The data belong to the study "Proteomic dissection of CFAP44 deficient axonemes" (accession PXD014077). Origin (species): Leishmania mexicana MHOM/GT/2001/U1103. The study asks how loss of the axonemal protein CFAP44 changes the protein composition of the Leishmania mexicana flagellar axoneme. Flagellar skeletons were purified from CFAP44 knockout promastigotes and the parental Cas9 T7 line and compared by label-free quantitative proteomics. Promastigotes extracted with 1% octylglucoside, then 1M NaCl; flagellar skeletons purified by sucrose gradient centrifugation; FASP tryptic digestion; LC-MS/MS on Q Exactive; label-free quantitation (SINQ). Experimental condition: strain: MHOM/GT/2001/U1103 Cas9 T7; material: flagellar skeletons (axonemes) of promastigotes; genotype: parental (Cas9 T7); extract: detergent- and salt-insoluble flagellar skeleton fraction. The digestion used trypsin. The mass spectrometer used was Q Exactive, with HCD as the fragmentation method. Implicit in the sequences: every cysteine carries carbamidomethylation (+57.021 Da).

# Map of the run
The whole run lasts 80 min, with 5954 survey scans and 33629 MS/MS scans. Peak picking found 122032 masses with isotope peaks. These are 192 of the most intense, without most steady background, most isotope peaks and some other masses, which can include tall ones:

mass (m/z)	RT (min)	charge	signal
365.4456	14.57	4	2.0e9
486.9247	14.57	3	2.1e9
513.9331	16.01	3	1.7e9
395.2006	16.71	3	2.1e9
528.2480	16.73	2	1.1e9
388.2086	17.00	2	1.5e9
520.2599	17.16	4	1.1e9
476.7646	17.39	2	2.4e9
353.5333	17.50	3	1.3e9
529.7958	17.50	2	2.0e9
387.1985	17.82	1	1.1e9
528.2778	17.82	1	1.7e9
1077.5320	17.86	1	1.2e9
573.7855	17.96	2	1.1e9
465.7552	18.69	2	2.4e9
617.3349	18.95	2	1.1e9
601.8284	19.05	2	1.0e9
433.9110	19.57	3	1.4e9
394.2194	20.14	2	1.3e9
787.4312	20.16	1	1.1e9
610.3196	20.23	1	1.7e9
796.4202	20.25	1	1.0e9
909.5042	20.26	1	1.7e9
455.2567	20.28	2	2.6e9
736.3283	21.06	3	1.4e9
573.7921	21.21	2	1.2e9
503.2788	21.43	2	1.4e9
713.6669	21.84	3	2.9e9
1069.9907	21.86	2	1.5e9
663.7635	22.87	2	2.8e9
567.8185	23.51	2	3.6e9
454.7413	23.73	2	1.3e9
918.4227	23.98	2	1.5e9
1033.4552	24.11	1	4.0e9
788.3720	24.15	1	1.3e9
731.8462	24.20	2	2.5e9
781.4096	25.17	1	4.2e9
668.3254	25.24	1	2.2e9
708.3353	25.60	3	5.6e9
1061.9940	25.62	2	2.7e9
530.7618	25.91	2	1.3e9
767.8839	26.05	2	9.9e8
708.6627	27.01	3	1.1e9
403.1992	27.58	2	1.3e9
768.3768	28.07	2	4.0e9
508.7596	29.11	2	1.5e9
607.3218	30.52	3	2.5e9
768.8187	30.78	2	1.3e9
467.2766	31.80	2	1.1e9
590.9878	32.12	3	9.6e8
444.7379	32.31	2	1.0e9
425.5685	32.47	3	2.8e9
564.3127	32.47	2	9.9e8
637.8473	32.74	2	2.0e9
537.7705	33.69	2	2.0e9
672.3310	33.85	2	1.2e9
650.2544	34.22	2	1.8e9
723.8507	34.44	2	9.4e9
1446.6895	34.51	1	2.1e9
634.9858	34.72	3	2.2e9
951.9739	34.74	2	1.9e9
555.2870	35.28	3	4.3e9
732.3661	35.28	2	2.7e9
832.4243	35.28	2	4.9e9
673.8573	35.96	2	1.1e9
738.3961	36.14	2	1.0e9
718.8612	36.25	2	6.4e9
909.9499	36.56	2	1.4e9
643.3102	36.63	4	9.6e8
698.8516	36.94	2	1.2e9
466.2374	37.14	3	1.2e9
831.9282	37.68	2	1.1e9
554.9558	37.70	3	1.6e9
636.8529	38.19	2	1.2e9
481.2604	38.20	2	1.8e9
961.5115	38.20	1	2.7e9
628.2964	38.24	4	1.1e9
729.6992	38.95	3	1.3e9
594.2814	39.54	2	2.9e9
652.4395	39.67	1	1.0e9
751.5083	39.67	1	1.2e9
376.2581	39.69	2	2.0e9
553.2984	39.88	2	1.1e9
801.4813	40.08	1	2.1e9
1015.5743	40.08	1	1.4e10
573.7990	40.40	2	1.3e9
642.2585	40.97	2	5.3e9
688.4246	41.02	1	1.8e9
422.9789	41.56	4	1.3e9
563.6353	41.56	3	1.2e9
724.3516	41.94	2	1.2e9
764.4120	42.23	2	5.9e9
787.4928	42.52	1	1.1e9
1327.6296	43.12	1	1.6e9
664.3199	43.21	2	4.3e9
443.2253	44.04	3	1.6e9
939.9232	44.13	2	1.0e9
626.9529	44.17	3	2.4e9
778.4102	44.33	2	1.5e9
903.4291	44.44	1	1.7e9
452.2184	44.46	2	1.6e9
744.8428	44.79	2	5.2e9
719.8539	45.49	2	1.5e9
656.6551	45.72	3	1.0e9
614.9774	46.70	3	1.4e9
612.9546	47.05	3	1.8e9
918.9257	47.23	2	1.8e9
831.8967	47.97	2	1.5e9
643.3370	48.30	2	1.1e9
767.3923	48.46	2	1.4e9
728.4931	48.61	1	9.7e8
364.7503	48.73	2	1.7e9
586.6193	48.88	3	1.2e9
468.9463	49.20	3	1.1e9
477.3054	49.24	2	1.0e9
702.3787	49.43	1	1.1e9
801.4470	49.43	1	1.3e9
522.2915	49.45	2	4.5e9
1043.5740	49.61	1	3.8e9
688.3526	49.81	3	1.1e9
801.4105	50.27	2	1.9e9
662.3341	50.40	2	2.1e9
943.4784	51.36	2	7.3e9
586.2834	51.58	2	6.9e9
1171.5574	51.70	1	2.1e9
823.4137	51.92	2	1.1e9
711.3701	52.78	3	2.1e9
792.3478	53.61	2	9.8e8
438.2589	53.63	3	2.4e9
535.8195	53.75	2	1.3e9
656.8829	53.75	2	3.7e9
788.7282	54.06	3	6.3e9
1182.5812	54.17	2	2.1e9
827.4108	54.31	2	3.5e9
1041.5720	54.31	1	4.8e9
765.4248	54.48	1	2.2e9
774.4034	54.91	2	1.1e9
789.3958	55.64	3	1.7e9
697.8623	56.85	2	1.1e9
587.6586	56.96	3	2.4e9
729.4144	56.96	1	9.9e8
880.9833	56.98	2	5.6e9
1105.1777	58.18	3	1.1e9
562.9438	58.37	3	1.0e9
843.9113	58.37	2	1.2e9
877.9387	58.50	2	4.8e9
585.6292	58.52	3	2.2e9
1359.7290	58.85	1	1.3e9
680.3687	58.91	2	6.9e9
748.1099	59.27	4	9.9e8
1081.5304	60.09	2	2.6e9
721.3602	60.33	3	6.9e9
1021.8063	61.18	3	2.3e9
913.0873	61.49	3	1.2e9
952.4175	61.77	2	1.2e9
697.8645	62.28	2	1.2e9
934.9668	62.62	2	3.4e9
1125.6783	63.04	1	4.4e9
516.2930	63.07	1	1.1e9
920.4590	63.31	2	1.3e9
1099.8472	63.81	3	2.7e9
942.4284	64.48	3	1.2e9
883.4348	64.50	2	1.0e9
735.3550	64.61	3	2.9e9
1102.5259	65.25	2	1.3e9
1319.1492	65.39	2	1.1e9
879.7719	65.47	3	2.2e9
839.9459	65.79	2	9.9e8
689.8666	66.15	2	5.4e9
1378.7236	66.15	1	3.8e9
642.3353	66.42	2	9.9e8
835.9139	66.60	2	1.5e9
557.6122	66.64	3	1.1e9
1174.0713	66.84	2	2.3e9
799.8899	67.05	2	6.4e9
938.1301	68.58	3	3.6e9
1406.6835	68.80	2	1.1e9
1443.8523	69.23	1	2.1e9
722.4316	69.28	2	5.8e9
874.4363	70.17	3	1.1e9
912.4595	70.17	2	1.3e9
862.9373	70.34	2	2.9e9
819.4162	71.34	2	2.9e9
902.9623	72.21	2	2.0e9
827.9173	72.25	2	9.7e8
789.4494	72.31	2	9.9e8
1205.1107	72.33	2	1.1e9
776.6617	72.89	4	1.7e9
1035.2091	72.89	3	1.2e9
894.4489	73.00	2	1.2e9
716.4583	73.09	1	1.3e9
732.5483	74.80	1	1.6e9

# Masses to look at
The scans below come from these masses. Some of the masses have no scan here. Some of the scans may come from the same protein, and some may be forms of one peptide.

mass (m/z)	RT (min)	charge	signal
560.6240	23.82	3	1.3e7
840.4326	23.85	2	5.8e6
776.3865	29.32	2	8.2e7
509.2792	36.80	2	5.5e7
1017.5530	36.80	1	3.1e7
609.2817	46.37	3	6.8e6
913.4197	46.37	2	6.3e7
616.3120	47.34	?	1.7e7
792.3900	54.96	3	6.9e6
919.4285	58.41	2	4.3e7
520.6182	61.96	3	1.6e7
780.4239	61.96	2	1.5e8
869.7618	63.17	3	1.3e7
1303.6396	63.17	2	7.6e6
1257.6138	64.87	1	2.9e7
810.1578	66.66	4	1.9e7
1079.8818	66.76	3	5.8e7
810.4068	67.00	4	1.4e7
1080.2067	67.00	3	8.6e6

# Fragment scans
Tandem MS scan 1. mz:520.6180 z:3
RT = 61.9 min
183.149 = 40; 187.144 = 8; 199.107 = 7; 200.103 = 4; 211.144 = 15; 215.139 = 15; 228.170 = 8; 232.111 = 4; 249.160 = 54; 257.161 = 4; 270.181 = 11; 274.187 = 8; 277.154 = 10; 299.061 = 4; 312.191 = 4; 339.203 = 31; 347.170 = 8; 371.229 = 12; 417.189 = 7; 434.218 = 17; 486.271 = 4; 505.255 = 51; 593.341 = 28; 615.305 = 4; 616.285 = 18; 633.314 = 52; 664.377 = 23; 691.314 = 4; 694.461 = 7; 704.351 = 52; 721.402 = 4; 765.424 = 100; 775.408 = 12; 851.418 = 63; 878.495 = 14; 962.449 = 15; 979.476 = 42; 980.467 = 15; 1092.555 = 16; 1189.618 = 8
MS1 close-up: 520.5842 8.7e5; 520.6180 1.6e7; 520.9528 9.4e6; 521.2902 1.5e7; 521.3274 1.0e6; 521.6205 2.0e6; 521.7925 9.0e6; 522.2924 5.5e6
Candidate: GVITPIQFAQACVR (confidence 99%)
Ions assigned: 183.149 -> int. PI-CO, 187.144 -> int. IT-CO, 199.107 -> int. TP, 200.103 -> int. AQ, 211.144 -> int. PI, 215.139 -> int. IT, 257.161 -> y2-NH3, 270.181 -> b3, 274.187 -> y2, 312.191 -> int. ITP, 339.203 -> int. PIQ, 347.170 -> int. QFA, 371.229 -> b4, 417.189 -> y3-NH3, 434.218 -> y3, 486.271 -> int. PIQF, 505.255 -> y4, 616.285 -> y5-NH3, 633.314 -> y5, 704.351 -> y6, 851.418 -> y7, 962.449 -> y8-NH3, 979.476 -> y8, 1092.555 -> y9, 1189.618 -> y10

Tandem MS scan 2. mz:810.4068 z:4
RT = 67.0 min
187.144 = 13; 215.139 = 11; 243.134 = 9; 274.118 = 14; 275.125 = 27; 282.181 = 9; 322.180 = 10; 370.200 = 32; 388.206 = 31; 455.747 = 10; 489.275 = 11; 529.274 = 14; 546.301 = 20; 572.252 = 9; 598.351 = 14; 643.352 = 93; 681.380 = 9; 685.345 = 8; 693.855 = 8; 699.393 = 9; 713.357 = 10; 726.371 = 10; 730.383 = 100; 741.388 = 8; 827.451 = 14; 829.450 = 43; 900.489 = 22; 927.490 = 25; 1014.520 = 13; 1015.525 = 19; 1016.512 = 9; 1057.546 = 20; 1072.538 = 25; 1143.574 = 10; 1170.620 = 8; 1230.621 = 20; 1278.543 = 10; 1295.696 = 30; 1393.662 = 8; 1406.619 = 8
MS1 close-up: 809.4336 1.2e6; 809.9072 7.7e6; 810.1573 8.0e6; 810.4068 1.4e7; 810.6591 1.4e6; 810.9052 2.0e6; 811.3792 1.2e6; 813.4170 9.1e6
Candidate: HHLPLTQTEIDTLASWYSAGDAVSPGTGGVR isolated at M+2 (confidence 99%)
Ions assigned: 187.144 -> int. LT-CO, 215.139 -> int. LT, 243.134 -> b4²⁺, 274.118 -> int. SW, 275.125 -> b2, 322.180 -> y7²⁺, 370.200 -> b3-H2O, 388.206 -> b3, 455.747 -> b8-H2O²⁺, 489.275 -> y5, 529.274 -> b9²⁺, 546.301 -> y6, 598.351 -> b5, 643.352 -> y7, 681.380 -> b6-H2O, 685.345 -> b12-NH3²⁺, 693.855 -> b12²⁺, 699.393 -> b6, 713.357 -> y8-NH3, 730.383 -> y8, 741.388 -> b13-H2O²⁺, 827.451 -> b7, 829.450 -> y9, 900.489 -> y10, 1015.525 -> y11, 1057.546 -> b9, 1072.538 -> y12, 1143.574 -> y13, 1170.620 -> b10, 1230.621 -> y14, 1393.662 -> y15

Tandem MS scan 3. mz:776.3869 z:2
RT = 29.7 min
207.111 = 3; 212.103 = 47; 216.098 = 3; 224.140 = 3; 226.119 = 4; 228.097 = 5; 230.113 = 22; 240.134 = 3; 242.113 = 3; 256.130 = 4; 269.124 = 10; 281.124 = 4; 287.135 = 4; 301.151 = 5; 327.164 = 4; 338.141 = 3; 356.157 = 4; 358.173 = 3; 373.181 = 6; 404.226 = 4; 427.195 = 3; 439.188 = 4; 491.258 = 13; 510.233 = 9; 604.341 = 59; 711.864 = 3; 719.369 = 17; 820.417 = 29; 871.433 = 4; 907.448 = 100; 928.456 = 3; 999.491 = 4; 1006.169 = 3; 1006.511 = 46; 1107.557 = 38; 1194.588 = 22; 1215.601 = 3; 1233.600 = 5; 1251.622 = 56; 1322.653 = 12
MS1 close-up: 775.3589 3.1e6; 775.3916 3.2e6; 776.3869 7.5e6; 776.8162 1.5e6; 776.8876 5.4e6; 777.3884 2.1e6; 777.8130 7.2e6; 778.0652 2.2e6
Candidate: ASAAGSTVSTDLSASAR (confidence 99%)
Ions assigned: 212.103 -> b3-H2O, 216.098 -> int. AGS, 230.113 -> b3, 287.135 -> int. SAAG, 301.151 -> b4, 358.173 -> b5, 404.226 -> y4, 427.195 -> b6-H2O, 491.258 -> y5, 604.341 -> y6, 719.369 -> y7, 820.417 -> y8, 907.448 -> y9, 1006.511 -> y10, 1107.557 -> y11, 1194.588 -> y12, 1233.600 -> y13-H2O, 1251.622 -> y13, 1322.653 -> y14

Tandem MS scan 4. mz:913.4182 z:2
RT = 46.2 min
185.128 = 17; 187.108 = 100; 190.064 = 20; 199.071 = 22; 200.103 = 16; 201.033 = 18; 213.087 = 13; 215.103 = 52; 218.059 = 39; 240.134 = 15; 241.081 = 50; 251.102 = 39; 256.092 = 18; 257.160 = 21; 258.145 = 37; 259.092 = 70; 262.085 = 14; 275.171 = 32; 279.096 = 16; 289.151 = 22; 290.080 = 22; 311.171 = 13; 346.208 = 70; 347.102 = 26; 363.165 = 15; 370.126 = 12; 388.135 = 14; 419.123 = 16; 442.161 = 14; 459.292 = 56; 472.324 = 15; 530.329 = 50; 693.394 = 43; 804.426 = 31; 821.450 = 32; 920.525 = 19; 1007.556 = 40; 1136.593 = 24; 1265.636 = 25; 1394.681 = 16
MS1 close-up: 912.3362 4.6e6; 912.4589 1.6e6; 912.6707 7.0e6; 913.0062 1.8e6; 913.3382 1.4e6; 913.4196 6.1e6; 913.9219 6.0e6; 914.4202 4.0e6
Candidate: DVGCEEESVQYALAQK (confidence 99%)
Ions assigned: 185.128 -> int. AL, 187.108 -> a2, 190.064 -> int. GC-CO, 200.103 -> int. AQ, 215.103 -> b2, 218.059 -> int. GC, 241.081 -> int. EE-H2O, 257.160 -> y2-H2O, 258.145 -> y2-NH3, 259.092 -> int. EE, 262.085 -> int. CE-CO, 275.171 -> y2, 290.080 -> int. CE, 346.208 -> y3, 347.102 -> int. GCE, 363.165 -> int. QYA, 370.126 -> int. EEE-H2O, 388.135 -> int. EEE, 419.123 -> int. CEE, 459.292 -> y4, 530.329 -> y5, 693.394 -> y6, 804.426 -> y7-NH3, 821.450 -> y7, 920.525 -> y8, 1007.556 -> y9, 1136.593 -> y10, 1265.636 -> y11, 1394.681 -> y12

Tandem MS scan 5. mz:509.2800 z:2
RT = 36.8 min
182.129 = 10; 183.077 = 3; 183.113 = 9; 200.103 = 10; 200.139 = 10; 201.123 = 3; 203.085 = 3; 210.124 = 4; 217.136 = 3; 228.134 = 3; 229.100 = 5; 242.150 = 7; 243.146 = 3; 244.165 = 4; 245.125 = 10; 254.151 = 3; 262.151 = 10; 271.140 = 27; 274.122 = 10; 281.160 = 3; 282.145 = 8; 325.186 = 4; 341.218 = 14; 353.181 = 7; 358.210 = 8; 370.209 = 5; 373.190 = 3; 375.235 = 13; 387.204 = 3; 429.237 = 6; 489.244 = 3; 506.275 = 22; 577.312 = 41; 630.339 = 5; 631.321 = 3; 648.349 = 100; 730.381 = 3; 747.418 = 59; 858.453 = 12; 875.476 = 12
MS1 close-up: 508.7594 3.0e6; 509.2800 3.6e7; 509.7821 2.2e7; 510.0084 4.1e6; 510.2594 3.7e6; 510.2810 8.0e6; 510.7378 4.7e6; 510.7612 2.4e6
Candidate: AAQVAAMLSR (confidence 99%)
Ions assigned: 183.113 -> int. LS-H2O, 200.103 -> int. AQ, 200.139 -> int. QV-CO, 201.123 -> int. LS, 203.085 -> int. AM, 228.134 -> int. QV, 242.150 -> int. VAA, 243.146 -> a3, 245.125 -> y2-NH3, 262.151 -> y2, 271.140 -> b3, 274.122 -> int. AAM, 353.181 -> b4-NH3, 358.210 -> y3-NH3, 370.209 -> b4, 373.190 -> int. VAAM, 375.235 -> y3, 387.204 -> int. AAML, 429.237 -> y8-H2O²⁺, 489.244 -> y4-NH3, 506.275 -> y4, 577.312 -> y5, 630.339 -> y6-H2O, 631.321 -> y6-NH3, 648.349 -> y6, 747.418 -> y7, 858.453 -> y8-NH3, 875.476 -> y8

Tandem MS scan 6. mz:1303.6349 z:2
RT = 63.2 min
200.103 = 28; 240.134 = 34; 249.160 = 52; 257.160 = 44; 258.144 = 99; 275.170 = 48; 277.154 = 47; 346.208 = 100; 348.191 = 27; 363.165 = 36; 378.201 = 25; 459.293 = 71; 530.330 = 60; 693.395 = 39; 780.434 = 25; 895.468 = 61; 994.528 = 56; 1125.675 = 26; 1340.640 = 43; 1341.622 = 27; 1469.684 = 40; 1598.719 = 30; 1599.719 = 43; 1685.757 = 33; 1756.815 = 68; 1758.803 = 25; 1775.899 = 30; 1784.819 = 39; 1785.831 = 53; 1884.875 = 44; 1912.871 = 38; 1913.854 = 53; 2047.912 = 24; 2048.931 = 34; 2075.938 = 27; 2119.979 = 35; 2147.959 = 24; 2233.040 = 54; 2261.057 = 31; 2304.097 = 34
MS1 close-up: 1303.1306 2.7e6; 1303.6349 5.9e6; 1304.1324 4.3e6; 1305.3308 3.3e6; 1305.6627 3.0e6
Candidate: YLTFVRDVGCEEESVQYALAQK isolated at M+1 (confidence 90%); else YLTFVRDVGCEEESVQ(+0.98)YALAQK (confidence 10%)
Deamidation and a 13C precursor both add about 1 Da.
Ions assigned for the leading candidate: 200.103 -> int. AQ, 249.160 -> a2, 257.160 -> y2-H2O, 258.144 -> y2-NH3, 275.170 -> y2, 277.154 -> b2, 346.208 -> y3, 348.191 -> int. TFV, 363.165 -> int. QYA, 378.201 -> b3, 459.293 -> y4, 530.330 -> y5, 693.395 -> y6, 780.434 -> b6, 895.468 -> b7, 994.528 -> b8, 1340.640 -> b11, 1469.684 -> b12, 1598.719 -> b13, 1599.719 -> b13+i, 1685.757 -> b14, 1756.815 -> a15, 1784.819 -> b15, 1785.831 -> b15+i, 1884.875 -> a16, 1912.871 -> b16, 2075.938 -> b17

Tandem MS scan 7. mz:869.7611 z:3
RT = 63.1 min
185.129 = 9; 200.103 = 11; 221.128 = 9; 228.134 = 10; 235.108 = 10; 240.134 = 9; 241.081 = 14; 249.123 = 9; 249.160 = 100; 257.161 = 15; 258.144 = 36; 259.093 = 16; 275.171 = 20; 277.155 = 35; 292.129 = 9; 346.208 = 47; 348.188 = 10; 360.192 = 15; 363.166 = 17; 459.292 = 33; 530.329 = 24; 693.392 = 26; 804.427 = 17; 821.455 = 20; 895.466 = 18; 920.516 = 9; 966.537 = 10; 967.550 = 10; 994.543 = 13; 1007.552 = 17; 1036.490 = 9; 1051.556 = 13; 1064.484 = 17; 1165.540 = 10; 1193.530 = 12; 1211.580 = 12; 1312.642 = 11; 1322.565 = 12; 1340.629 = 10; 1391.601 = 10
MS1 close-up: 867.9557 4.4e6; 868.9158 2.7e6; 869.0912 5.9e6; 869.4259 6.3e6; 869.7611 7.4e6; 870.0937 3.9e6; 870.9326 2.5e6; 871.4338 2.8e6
Candidate: YLTFVRDVGCEEESVQYALAQK isolated at M+2 (confidence 99%)
Ions assigned: 185.129 -> int. AL, 200.103 -> int. AQ, 221.128 -> int. TF-CO, 228.134 -> int. VQ, 235.108 -> int. YA, 241.081 -> int. EE-H2O, 249.123 -> int. TF, 249.160 -> a2, 257.161 -> y2-H2O, 258.144 -> y2-NH3, 259.093 -> int. EE, 275.171 -> y2, 277.155 -> b2, 292.129 -> int. QY, 346.208 -> y3, 360.192 -> b3-H2O, 363.166 -> int. QYA, 459.292 -> y4, 530.329 -> y5, 693.392 -> y6, 804.427 -> y7-NH3, 821.455 -> y7, 895.466 -> b7, 920.516 -> y8, 966.537 -> a8, 994.543 -> b8, 1007.552 -> y9, 1051.556 -> b9, 1211.580 -> b10, 1312.642 -> a11, 1340.629 -> b11

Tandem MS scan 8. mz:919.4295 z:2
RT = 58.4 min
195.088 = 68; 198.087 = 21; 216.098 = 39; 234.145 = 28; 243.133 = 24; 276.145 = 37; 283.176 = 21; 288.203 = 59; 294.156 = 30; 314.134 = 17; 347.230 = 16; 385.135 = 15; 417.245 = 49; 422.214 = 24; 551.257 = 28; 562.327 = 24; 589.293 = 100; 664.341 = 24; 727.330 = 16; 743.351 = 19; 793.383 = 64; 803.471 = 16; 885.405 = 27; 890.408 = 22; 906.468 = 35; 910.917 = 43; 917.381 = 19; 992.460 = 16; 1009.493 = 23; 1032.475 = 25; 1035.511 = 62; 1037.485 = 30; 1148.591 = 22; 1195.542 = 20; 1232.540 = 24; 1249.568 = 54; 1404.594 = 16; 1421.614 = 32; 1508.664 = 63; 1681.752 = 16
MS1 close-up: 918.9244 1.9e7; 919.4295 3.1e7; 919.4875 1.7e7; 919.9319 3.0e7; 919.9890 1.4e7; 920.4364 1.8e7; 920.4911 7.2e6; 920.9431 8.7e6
Candidate: RPCLSEFFPDGDELR (confidence 99%)
Ions assigned: 288.203 -> y2, 385.135 -> int. PDGD, 417.245 -> y3, 589.293 -> y5, 743.351 -> b6, 910.917 -> precursor-NH3²⁺, 1009.493 -> a8, 1037.485 -> b8, 1232.540 -> b10-NH3, 1249.568 -> b10, 1404.594 -> b12-NH3, 1421.614 -> b12, 1681.752 -> y14

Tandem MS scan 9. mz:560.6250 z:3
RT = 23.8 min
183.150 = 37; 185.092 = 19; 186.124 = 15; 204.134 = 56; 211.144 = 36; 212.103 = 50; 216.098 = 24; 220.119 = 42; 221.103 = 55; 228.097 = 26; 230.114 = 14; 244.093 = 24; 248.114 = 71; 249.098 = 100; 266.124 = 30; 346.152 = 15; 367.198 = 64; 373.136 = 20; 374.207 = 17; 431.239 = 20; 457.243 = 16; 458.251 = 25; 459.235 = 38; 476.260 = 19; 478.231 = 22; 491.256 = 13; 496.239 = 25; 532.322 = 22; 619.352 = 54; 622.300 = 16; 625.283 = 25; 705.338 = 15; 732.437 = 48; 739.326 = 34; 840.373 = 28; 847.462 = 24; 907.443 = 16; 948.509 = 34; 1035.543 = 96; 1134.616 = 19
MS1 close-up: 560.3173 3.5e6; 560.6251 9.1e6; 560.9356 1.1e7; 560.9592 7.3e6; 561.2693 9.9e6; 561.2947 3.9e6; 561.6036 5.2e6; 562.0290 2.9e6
Against scan 3, this peptide measures about 128.09 Da heavier. The peaks in common include that scan's b3. Moved by the same mass: scan 3's y4 to 532.322 (y5 here), y5 to 619.352 (y6 here), y6 to 732.437 (y7 here), y7 to 847.462 (y8 here), y8 to 948.509 (y9 here).
Candidate: ASAAGSTVSTDLSASARK (confidence 90%)
Ions assigned: 212.103 -> b3-H2O, 216.098 -> int. AGS, 230.114 -> b3, 532.322 -> y5, 619.352 -> y6, 732.437 -> y7, 847.462 -> y8, 948.509 -> y9, 1035.543 -> y10, 1134.616 -> y11

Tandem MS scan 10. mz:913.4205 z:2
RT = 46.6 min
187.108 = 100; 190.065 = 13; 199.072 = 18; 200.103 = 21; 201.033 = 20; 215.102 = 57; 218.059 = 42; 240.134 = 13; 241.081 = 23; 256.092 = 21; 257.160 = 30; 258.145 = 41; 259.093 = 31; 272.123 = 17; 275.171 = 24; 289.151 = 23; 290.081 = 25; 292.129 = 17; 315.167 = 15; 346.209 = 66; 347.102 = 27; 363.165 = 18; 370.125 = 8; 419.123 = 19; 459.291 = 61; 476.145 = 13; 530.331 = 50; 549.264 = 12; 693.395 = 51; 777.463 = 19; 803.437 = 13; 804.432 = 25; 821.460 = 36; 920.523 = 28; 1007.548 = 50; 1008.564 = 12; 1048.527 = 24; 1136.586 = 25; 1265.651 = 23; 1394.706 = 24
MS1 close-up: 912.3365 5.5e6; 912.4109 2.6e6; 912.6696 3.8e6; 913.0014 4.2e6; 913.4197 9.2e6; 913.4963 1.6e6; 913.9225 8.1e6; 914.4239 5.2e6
The same precursor as scan 4 and at about the same time. Recurring here: scan 4's y5, y6, y7, y8, y9, y10, y11 and y12.
Candidate: DVGCEEESVQYALAQK (confidence 99%)
Ions assigned: 187.108 -> a2, 190.065 -> int. GC-CO, 200.103 -> int. AQ, 215.102 -> b2, 218.059 -> int. GC, 241.081 -> int. EE-H2O, 257.160 -> y2-H2O, 258.145 -> y2-NH3, 259.093 -> int. EE, 272.123 -> b3, 275.171 -> y2, 290.081 -> int. CE, 292.129 -> int. QY, 315.167 -> int. SVQ, 346.209 -> y3, 347.102 -> int. GCE, 363.165 -> int. QYA, 419.123 -> int. CEE, 459.291 -> y4, 476.145 -> int. GCEE, 530.331 -> y5, 693.395 -> y6, 804.432 -> y7-NH3, 821.460 -> y7, 920.523 -> y8, 1007.548 -> y9, 1136.586 -> y10, 1265.651 -> y11, 1394.706 -> y12

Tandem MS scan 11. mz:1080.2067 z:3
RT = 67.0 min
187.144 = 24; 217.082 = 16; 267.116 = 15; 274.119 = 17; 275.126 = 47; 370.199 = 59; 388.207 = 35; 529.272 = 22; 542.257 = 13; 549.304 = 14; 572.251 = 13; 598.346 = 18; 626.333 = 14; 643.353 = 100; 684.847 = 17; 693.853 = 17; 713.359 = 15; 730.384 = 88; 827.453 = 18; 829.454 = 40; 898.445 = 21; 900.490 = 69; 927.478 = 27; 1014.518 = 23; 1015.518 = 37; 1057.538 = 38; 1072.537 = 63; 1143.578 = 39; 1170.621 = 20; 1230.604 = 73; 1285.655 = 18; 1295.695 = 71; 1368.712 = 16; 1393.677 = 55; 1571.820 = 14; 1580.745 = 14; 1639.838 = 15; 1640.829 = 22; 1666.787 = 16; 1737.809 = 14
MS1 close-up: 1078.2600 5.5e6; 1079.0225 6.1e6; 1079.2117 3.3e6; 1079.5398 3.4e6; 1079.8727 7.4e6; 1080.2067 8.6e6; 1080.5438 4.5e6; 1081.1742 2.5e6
Candidate: HHLPLTQTEIDTLASWYSAGDAVSPGTGGVR isolated at M+2 (confidence 99%)
Ions assigned: 217.082 -> int. DT, 274.119 -> int. SW, 275.126 -> b2, 370.199 -> b3-H2O, 388.207 -> b3, 529.272 -> b9²⁺, 598.346 -> b5, 626.333 -> y7-NH3, 643.353 -> y7, 684.847 -> b12-H2O²⁺, 693.853 -> b12²⁺, 713.359 -> y8-NH3, 730.384 -> y8, 827.453 -> b7, 829.454 -> y9, 900.490 -> y10, 1015.518 -> y11, 1057.538 -> b9, 1072.537 -> y12, 1143.578 -> y13, 1170.621 -> b10, 1230.604 -> y14, 1285.655 -> b11, 1393.677 -> y15, 1639.838 -> b15-H2O, 1640.829 -> b15-NH3, 1666.787 -> y17, 1737.809 -> y18

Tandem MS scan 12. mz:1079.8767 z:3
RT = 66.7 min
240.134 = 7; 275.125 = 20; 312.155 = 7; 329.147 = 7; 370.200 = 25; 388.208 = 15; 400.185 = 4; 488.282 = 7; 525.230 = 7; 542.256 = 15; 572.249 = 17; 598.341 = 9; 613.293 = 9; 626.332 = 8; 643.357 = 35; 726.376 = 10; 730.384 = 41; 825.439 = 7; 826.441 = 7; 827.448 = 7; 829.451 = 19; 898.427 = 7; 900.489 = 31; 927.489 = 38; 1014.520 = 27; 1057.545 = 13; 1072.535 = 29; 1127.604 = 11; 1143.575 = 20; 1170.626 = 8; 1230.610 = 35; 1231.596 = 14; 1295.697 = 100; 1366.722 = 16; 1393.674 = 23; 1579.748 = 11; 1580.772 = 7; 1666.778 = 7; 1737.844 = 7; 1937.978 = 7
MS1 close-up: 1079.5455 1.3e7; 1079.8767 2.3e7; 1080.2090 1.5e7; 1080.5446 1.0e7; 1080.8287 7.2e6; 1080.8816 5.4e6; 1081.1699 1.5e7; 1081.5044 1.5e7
Candidate: HHLPLTQTEIDTLASWYSAGDAVSPGTGGVR isolated at M+1 (confidence 99%)
Ions assigned: 275.125 -> b2, 370.200 -> b3-H2O, 388.208 -> b3, 598.341 -> b5, 626.332 -> y7-NH3, 643.357 -> y7, 730.384 -> y8, 827.448 -> b7, 829.451 -> y9, 900.489 -> y10, 1057.545 -> b9, 1072.535 -> y12, 1143.575 -> y13, 1170.626 -> b10, 1230.610 -> y14, 1393.674 -> y15, 1579.748 -> y16, 1666.778 -> y17

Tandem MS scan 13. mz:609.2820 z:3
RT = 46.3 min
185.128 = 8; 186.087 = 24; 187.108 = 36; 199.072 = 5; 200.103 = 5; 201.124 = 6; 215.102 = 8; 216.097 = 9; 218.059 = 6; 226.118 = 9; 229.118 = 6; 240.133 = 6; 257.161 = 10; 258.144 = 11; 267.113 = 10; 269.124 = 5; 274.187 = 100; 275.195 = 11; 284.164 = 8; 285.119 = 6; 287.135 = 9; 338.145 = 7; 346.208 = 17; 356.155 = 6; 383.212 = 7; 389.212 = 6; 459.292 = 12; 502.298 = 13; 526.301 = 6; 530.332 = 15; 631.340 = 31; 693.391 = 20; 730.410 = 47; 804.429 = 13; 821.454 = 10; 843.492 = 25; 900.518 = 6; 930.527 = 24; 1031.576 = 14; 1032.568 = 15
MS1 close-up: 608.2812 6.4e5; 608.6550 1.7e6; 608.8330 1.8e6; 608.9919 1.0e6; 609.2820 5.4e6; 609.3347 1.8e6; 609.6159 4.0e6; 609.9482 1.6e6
The same neutral mass as scan 10, in a different charge state and at about the same time. Shared peaks include scan 10's b2, y3, y4, y5, y6 and y7.
Candidate: DVGCEEESVQYALAQK (confidence 90%)
Ions assigned: 187.108 -> a2, 215.102 -> b2, 257.161 -> y2-H2O, 258.144 -> y2-NH3, 346.208 -> y3, 459.292 -> y4, 530.332 -> y5, 693.391 -> y6, 804.429 -> y7-NH3, 821.454 -> y7

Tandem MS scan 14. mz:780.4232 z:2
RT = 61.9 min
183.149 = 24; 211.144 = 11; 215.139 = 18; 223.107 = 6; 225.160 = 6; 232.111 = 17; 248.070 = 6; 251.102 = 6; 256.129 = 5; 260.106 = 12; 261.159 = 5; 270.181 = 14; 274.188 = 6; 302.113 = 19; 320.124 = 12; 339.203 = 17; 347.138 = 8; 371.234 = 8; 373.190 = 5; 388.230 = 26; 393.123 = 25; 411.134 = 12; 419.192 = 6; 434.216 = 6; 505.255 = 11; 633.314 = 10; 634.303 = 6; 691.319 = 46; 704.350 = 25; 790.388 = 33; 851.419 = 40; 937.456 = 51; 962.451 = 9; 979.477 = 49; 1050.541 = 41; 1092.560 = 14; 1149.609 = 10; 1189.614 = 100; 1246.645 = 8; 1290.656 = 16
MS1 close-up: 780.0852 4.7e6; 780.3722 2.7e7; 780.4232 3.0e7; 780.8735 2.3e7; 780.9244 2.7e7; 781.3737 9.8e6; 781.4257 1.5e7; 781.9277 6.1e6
Same neutral mass as scan 1, at another charge and at about the same time. Recurring here: that scan's y3, y4, y5, y6, y7, y8, y9 and y10.
Candidate: GVITPIQFAQACVR (confidence 99%)
Ions assigned: 183.149 -> int. PI-CO, 211.144 -> int. PI, 215.139 -> int. IT, 232.111 -> int. CV-CO, 260.106 -> int. CV, 270.181 -> b3, 274.188 -> y2, 339.203 -> int. PIQ, 434.216 -> y3, 505.255 -> y4, 633.314 -> y5, 704.350 -> y6, 851.419 -> y7, 962.451 -> y8-NH3, 979.477 -> y8, 1092.560 -> y9, 1189.614 -> y10, 1290.656 -> y11
Probable co-eluting peptide: YSCVLFVGMDNVR (2+, m/z 780.37): 251.102 -> b2, 388.230 -> y3, 411.134 -> b3, 691.319 -> y6, 790.388 -> y7, 937.456 -> y8, 1050.541 -> y9, 1149.609 -> y10

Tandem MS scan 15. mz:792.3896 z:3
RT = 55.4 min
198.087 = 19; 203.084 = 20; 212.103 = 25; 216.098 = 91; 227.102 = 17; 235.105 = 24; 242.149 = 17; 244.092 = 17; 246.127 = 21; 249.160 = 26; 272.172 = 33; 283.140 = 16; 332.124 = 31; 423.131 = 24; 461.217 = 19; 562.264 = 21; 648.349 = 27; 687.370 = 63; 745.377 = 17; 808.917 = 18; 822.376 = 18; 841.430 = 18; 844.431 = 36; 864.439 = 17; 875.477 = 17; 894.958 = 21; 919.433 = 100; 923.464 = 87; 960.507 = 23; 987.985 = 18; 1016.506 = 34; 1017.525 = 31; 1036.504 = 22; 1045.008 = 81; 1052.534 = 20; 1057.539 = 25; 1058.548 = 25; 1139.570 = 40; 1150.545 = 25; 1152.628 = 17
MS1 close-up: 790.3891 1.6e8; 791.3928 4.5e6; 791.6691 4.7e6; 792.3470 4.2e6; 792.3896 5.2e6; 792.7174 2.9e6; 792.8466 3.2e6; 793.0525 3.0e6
Candidate: TGGAGGEGTAQDAERAAQVAAMLSR (confidence 90%)
Ions assigned: 198.087 -> b3-H2O, 203.084 -> int. AM, 216.098 -> b3, 242.149 -> int. VAA, 244.092 -> int. QD, 648.349 -> y6, 687.370 -> y13²⁺, 808.917 -> y15²⁺, 844.431 -> y16²⁺, 875.477 -> y8, 894.958 -> y17²⁺, 923.464 -> y18²⁺, 987.985 -> y19²⁺, 1016.506 -> y20²⁺, 1036.504 -> y21-NH3²⁺, 1045.008 -> y21²⁺

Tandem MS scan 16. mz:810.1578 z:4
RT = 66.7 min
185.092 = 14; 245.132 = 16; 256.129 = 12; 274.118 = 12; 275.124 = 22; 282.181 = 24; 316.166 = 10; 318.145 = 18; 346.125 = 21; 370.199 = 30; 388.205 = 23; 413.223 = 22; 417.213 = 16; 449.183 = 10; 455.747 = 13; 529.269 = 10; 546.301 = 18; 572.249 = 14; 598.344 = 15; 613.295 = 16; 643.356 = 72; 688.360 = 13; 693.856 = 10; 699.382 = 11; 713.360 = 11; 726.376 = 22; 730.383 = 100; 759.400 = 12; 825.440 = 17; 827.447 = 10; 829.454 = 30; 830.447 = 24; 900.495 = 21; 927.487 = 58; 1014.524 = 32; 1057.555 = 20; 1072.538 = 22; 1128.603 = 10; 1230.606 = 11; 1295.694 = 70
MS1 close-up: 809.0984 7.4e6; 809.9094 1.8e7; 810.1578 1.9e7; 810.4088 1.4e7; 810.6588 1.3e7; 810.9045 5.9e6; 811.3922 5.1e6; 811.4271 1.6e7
Candidate: HHLPLTQTEIDTLASWYSAGDAVSPGTGGVR isolated at M+1 (confidence 90%)
Ions assigned: 185.092 -> int. SP, 256.129 -> int. PGT, 274.118 -> int. SW, 275.124 -> b2, 370.199 -> b3-H2O, 388.205 -> b3, 455.747 -> b8-H2O²⁺, 529.269 -> b9²⁺, 546.301 -> y6, 598.344 -> b5, 643.356 -> y7, 693.856 -> b12²⁺, 699.382 -> b6, 713.360 -> y8-NH3, 730.383 -> y8, 827.447 -> b7, 829.454 -> y9, 900.495 -> y10, 1057.555 -> b9, 1072.538 -> y12, 1230.606 -> y14

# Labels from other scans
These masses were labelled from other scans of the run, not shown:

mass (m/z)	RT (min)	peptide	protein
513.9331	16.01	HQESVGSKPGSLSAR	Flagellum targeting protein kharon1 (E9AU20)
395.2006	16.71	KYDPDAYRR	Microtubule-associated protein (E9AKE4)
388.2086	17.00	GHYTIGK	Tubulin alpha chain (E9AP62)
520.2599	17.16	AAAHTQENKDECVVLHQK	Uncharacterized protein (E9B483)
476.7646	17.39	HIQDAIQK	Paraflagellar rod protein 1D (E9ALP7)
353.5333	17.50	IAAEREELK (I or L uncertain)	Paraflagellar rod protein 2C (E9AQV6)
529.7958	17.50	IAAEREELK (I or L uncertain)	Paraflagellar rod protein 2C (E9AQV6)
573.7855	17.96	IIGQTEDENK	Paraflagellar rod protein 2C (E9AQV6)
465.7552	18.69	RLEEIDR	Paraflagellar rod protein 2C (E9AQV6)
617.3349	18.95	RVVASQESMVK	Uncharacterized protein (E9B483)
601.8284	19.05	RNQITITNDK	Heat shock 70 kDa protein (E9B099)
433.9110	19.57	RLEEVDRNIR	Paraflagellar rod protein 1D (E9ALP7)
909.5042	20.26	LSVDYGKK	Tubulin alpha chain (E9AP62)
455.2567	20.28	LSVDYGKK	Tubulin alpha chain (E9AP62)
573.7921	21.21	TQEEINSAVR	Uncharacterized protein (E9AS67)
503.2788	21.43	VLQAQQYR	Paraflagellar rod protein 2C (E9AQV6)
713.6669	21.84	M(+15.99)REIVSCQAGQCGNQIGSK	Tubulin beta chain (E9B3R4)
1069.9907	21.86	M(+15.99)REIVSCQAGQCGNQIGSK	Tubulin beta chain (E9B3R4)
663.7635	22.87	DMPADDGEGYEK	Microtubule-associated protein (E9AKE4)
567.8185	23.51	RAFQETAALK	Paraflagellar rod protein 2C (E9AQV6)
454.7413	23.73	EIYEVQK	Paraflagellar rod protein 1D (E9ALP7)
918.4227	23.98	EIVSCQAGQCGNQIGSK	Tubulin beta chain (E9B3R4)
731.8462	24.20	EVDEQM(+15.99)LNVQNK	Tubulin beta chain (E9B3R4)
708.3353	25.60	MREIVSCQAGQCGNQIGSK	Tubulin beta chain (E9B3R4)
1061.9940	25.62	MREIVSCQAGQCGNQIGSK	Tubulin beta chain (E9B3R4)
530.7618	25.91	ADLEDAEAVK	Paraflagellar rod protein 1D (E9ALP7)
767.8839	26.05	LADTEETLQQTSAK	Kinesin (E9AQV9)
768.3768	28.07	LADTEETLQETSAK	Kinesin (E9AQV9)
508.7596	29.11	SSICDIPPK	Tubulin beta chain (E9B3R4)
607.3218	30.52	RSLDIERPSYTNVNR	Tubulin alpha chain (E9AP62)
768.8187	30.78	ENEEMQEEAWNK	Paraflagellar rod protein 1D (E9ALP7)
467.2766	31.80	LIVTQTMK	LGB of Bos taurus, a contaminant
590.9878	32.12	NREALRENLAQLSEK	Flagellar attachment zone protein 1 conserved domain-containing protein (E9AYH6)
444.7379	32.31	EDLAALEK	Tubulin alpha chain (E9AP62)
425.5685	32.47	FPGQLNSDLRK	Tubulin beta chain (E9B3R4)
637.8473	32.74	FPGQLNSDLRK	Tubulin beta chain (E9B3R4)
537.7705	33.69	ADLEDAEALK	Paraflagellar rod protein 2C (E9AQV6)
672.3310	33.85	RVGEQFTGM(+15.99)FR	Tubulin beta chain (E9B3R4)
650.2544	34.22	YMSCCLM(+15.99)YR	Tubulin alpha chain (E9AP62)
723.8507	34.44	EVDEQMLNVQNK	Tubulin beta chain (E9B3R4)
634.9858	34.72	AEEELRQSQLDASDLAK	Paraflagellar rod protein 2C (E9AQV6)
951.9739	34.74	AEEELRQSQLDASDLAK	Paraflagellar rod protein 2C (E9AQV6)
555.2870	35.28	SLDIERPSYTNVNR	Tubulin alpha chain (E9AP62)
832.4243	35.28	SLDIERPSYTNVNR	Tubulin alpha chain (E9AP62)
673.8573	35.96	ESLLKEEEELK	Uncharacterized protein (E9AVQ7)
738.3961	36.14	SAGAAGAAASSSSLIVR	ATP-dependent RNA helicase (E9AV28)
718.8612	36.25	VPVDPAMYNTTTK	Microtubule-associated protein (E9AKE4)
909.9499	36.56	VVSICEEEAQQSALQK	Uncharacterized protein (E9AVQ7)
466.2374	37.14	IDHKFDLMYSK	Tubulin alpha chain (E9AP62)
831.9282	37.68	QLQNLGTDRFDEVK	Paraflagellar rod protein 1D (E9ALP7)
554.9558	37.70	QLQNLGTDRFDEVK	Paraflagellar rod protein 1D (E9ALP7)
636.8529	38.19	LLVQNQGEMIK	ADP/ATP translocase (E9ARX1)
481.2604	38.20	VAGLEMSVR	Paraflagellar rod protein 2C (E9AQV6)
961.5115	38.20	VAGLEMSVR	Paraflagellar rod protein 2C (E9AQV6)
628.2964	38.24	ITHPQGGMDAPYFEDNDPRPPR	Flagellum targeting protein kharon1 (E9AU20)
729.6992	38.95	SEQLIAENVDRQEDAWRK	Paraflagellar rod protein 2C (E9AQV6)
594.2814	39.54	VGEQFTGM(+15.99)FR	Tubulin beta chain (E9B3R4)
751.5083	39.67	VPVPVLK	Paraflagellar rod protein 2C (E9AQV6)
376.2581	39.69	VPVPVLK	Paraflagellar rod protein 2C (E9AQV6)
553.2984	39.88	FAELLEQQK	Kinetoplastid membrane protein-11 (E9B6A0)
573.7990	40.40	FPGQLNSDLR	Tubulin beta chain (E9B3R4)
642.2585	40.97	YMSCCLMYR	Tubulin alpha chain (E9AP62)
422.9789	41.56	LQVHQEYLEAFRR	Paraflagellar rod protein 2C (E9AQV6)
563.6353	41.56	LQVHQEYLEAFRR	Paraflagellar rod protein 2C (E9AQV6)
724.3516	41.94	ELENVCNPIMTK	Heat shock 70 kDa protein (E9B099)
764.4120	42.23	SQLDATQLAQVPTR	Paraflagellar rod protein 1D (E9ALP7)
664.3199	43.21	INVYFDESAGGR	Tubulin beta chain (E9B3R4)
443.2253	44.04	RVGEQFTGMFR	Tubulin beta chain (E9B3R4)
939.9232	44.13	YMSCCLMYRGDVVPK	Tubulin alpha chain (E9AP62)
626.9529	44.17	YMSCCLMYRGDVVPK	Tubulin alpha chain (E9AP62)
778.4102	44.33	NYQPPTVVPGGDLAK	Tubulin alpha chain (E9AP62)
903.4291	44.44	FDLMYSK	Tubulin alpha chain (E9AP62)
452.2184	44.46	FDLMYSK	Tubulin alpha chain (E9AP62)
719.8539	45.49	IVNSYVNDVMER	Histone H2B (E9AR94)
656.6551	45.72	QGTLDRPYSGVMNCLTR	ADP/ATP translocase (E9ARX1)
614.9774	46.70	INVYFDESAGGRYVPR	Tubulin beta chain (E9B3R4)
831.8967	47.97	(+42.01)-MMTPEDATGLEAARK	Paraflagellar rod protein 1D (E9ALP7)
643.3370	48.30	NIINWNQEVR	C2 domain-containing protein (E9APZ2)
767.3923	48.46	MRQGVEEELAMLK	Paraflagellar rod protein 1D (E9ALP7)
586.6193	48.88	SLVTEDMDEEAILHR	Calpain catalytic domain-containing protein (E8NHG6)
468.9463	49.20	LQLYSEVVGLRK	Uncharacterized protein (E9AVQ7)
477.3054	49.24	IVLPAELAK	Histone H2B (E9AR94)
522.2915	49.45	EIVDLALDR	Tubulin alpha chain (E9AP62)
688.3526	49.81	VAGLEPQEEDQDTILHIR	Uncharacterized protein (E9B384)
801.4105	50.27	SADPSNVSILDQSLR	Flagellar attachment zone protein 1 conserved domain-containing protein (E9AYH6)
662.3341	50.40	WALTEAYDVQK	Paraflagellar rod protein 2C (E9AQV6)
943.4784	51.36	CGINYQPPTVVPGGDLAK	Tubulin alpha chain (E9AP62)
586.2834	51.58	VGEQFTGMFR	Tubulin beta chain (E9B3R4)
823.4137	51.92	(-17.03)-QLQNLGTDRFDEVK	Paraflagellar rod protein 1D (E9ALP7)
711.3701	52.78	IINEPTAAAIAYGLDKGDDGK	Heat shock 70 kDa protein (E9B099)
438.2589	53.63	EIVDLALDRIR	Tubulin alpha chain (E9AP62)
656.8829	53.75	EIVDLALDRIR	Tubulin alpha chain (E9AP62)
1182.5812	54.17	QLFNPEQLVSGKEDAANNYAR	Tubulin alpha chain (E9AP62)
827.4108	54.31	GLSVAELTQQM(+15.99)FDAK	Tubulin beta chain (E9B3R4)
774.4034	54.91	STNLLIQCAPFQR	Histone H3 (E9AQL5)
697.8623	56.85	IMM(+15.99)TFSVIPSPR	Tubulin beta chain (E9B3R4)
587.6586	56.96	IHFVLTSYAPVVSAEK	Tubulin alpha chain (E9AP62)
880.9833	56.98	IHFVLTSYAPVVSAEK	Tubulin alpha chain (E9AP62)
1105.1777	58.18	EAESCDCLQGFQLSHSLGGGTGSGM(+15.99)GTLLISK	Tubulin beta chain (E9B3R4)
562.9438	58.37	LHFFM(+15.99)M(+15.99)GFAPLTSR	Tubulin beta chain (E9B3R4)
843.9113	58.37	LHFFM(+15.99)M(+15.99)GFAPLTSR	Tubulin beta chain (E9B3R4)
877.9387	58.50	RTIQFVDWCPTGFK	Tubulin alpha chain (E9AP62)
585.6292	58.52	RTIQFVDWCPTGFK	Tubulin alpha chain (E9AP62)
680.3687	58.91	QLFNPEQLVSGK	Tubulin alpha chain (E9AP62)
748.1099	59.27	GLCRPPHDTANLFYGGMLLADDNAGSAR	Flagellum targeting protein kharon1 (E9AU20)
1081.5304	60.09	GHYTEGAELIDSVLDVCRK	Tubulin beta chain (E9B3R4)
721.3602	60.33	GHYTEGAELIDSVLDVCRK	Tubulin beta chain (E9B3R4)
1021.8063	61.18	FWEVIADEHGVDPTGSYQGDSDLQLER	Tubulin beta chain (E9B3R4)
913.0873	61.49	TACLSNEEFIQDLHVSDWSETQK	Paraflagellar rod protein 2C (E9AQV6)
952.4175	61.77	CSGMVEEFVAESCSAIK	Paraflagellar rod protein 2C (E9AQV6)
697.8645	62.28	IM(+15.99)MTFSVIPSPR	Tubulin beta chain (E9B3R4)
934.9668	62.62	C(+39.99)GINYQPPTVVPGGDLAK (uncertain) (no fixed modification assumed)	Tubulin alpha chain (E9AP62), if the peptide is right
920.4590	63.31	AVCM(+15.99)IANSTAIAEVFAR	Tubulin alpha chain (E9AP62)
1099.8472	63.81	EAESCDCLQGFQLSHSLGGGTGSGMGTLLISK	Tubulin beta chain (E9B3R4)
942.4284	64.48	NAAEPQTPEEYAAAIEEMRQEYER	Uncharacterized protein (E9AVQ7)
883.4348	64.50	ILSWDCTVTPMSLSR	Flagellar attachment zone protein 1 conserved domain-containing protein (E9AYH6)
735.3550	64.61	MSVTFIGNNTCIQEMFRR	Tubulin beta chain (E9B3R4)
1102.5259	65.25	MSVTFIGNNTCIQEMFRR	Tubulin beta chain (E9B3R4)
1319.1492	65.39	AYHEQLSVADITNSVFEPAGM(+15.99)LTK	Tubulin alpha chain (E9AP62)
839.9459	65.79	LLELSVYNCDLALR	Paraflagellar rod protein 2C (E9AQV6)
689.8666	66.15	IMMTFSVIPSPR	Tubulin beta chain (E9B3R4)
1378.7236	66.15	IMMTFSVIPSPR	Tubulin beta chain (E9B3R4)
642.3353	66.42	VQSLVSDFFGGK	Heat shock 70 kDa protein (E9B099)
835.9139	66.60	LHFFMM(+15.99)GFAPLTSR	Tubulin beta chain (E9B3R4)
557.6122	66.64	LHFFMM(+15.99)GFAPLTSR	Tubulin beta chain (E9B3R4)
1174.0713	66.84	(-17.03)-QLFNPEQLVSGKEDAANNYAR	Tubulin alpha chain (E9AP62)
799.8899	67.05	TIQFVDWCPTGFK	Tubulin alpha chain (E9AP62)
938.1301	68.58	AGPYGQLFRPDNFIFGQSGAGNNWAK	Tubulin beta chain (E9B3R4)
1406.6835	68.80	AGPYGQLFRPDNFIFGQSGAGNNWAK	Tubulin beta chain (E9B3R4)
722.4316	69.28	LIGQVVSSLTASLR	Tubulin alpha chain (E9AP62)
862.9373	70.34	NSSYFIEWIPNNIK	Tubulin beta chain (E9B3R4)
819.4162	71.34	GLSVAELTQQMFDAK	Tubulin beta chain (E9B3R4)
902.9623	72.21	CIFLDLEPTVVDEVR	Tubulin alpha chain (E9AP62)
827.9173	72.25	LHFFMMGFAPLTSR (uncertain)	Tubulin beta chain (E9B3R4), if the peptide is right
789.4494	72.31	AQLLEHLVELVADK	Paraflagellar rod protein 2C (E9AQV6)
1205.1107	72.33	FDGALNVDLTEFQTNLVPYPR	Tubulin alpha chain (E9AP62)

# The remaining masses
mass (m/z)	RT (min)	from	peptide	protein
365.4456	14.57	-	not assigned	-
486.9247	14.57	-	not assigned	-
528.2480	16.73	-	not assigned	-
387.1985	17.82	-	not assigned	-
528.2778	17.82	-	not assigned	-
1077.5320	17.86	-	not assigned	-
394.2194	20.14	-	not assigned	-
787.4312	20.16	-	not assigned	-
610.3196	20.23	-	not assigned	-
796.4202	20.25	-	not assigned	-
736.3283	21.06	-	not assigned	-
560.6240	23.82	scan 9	ASAAGSTVSTDLSASARK	EF-hand domain-containing protein (E9ANM5)
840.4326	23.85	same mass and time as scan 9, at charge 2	ASAAGSTVSTDLSASARK	EF-hand domain-containing protein (E9ANM5)
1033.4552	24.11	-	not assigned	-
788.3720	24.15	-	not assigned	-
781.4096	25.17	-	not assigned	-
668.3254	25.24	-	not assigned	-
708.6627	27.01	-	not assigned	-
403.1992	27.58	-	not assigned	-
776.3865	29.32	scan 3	ASAAGSTVSTDLSASAR	EF-hand domain-containing protein (E9ANM5)
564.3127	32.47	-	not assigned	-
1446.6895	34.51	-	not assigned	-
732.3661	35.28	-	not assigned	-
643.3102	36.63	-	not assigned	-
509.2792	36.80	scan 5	AAQVAAMLSR	EF-hand domain-containing protein (E9ANM5)
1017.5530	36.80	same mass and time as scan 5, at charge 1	AAQVAAMLSR	EF-hand domain-containing protein (E9ANM5)
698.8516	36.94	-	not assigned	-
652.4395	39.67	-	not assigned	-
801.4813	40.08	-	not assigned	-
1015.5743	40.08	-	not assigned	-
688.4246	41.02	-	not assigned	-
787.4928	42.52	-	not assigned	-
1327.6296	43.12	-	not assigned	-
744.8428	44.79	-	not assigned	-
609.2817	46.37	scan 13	DVGCEEESVQYALAQK	EF-hand domain-containing protein (E9ANM5)
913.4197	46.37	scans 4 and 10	DVGCEEESVQYALAQK	EF-hand domain-containing protein (E9ANM5)
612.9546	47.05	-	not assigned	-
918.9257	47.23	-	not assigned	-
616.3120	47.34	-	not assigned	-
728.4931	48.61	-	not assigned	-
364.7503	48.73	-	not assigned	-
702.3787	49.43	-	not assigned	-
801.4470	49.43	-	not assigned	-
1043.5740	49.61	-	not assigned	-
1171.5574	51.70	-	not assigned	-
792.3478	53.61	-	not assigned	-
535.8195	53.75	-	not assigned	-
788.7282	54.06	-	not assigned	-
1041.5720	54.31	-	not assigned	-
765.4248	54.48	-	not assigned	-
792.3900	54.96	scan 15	TGGAGGEGTAQDAERAAQVAAMLSR	EF-hand domain-containing protein (E9ANM5)
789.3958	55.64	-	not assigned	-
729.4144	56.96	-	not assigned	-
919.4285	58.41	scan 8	RPCLSEFFPDGDELR	EF-hand domain-containing protein (E9ANM5)
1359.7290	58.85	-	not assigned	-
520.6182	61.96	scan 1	GVITPIQFAQACVR	EF-hand domain-containing protein (E9ANM5)
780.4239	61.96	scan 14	GVITPIQFAQACVR	EF-hand domain-containing protein (E9ANM5)
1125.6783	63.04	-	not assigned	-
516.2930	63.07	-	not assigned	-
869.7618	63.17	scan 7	YLTFVRDVGCEEESVQYALAQK isolated at M+2	EF-hand domain-containing protein (E9ANM5)
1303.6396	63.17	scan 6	YLTFVRDVGCEEESVQYALAQK isolated at M+1	EF-hand domain-containing protein (E9ANM5)
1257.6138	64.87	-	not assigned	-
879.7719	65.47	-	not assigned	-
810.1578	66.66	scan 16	HHLPLTQTEIDTLASWYSAGDAVSPGTGGVR isolated at M+1	EF-hand domain-containing protein (E9ANM5)
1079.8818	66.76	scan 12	HHLPLTQTEIDTLASWYSAGDAVSPGTGGVR isolated at M+1	EF-hand domain-containing protein (E9ANM5)
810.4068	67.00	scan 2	HHLPLTQTEIDTLASWYSAGDAVSPGTGGVR isolated at M+2	EF-hand domain-containing protein (E9ANM5)
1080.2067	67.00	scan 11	HHLPLTQTEIDTLASWYSAGDAVSPGTGGVR isolated at M+2	EF-hand domain-containing protein (E9ANM5)
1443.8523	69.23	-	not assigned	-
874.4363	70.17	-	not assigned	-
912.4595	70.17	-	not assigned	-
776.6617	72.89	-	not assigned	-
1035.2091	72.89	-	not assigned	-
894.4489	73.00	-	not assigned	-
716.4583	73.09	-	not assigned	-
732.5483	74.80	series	probably an ethoxylated polymer, in a series 44.026 Da apart in neutral mass	-

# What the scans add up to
- Scans 1, 2, 3, 4, 5, 6, 7, 8, 9, 10, 11, 12, 13, 14, 15 and 16: 9 peptides of EF-hand domain-containing protein (LMXM_11_0810, E9ANM5). These scans cover residues 621-645, 670-754 and 777-791 of its 974 residues.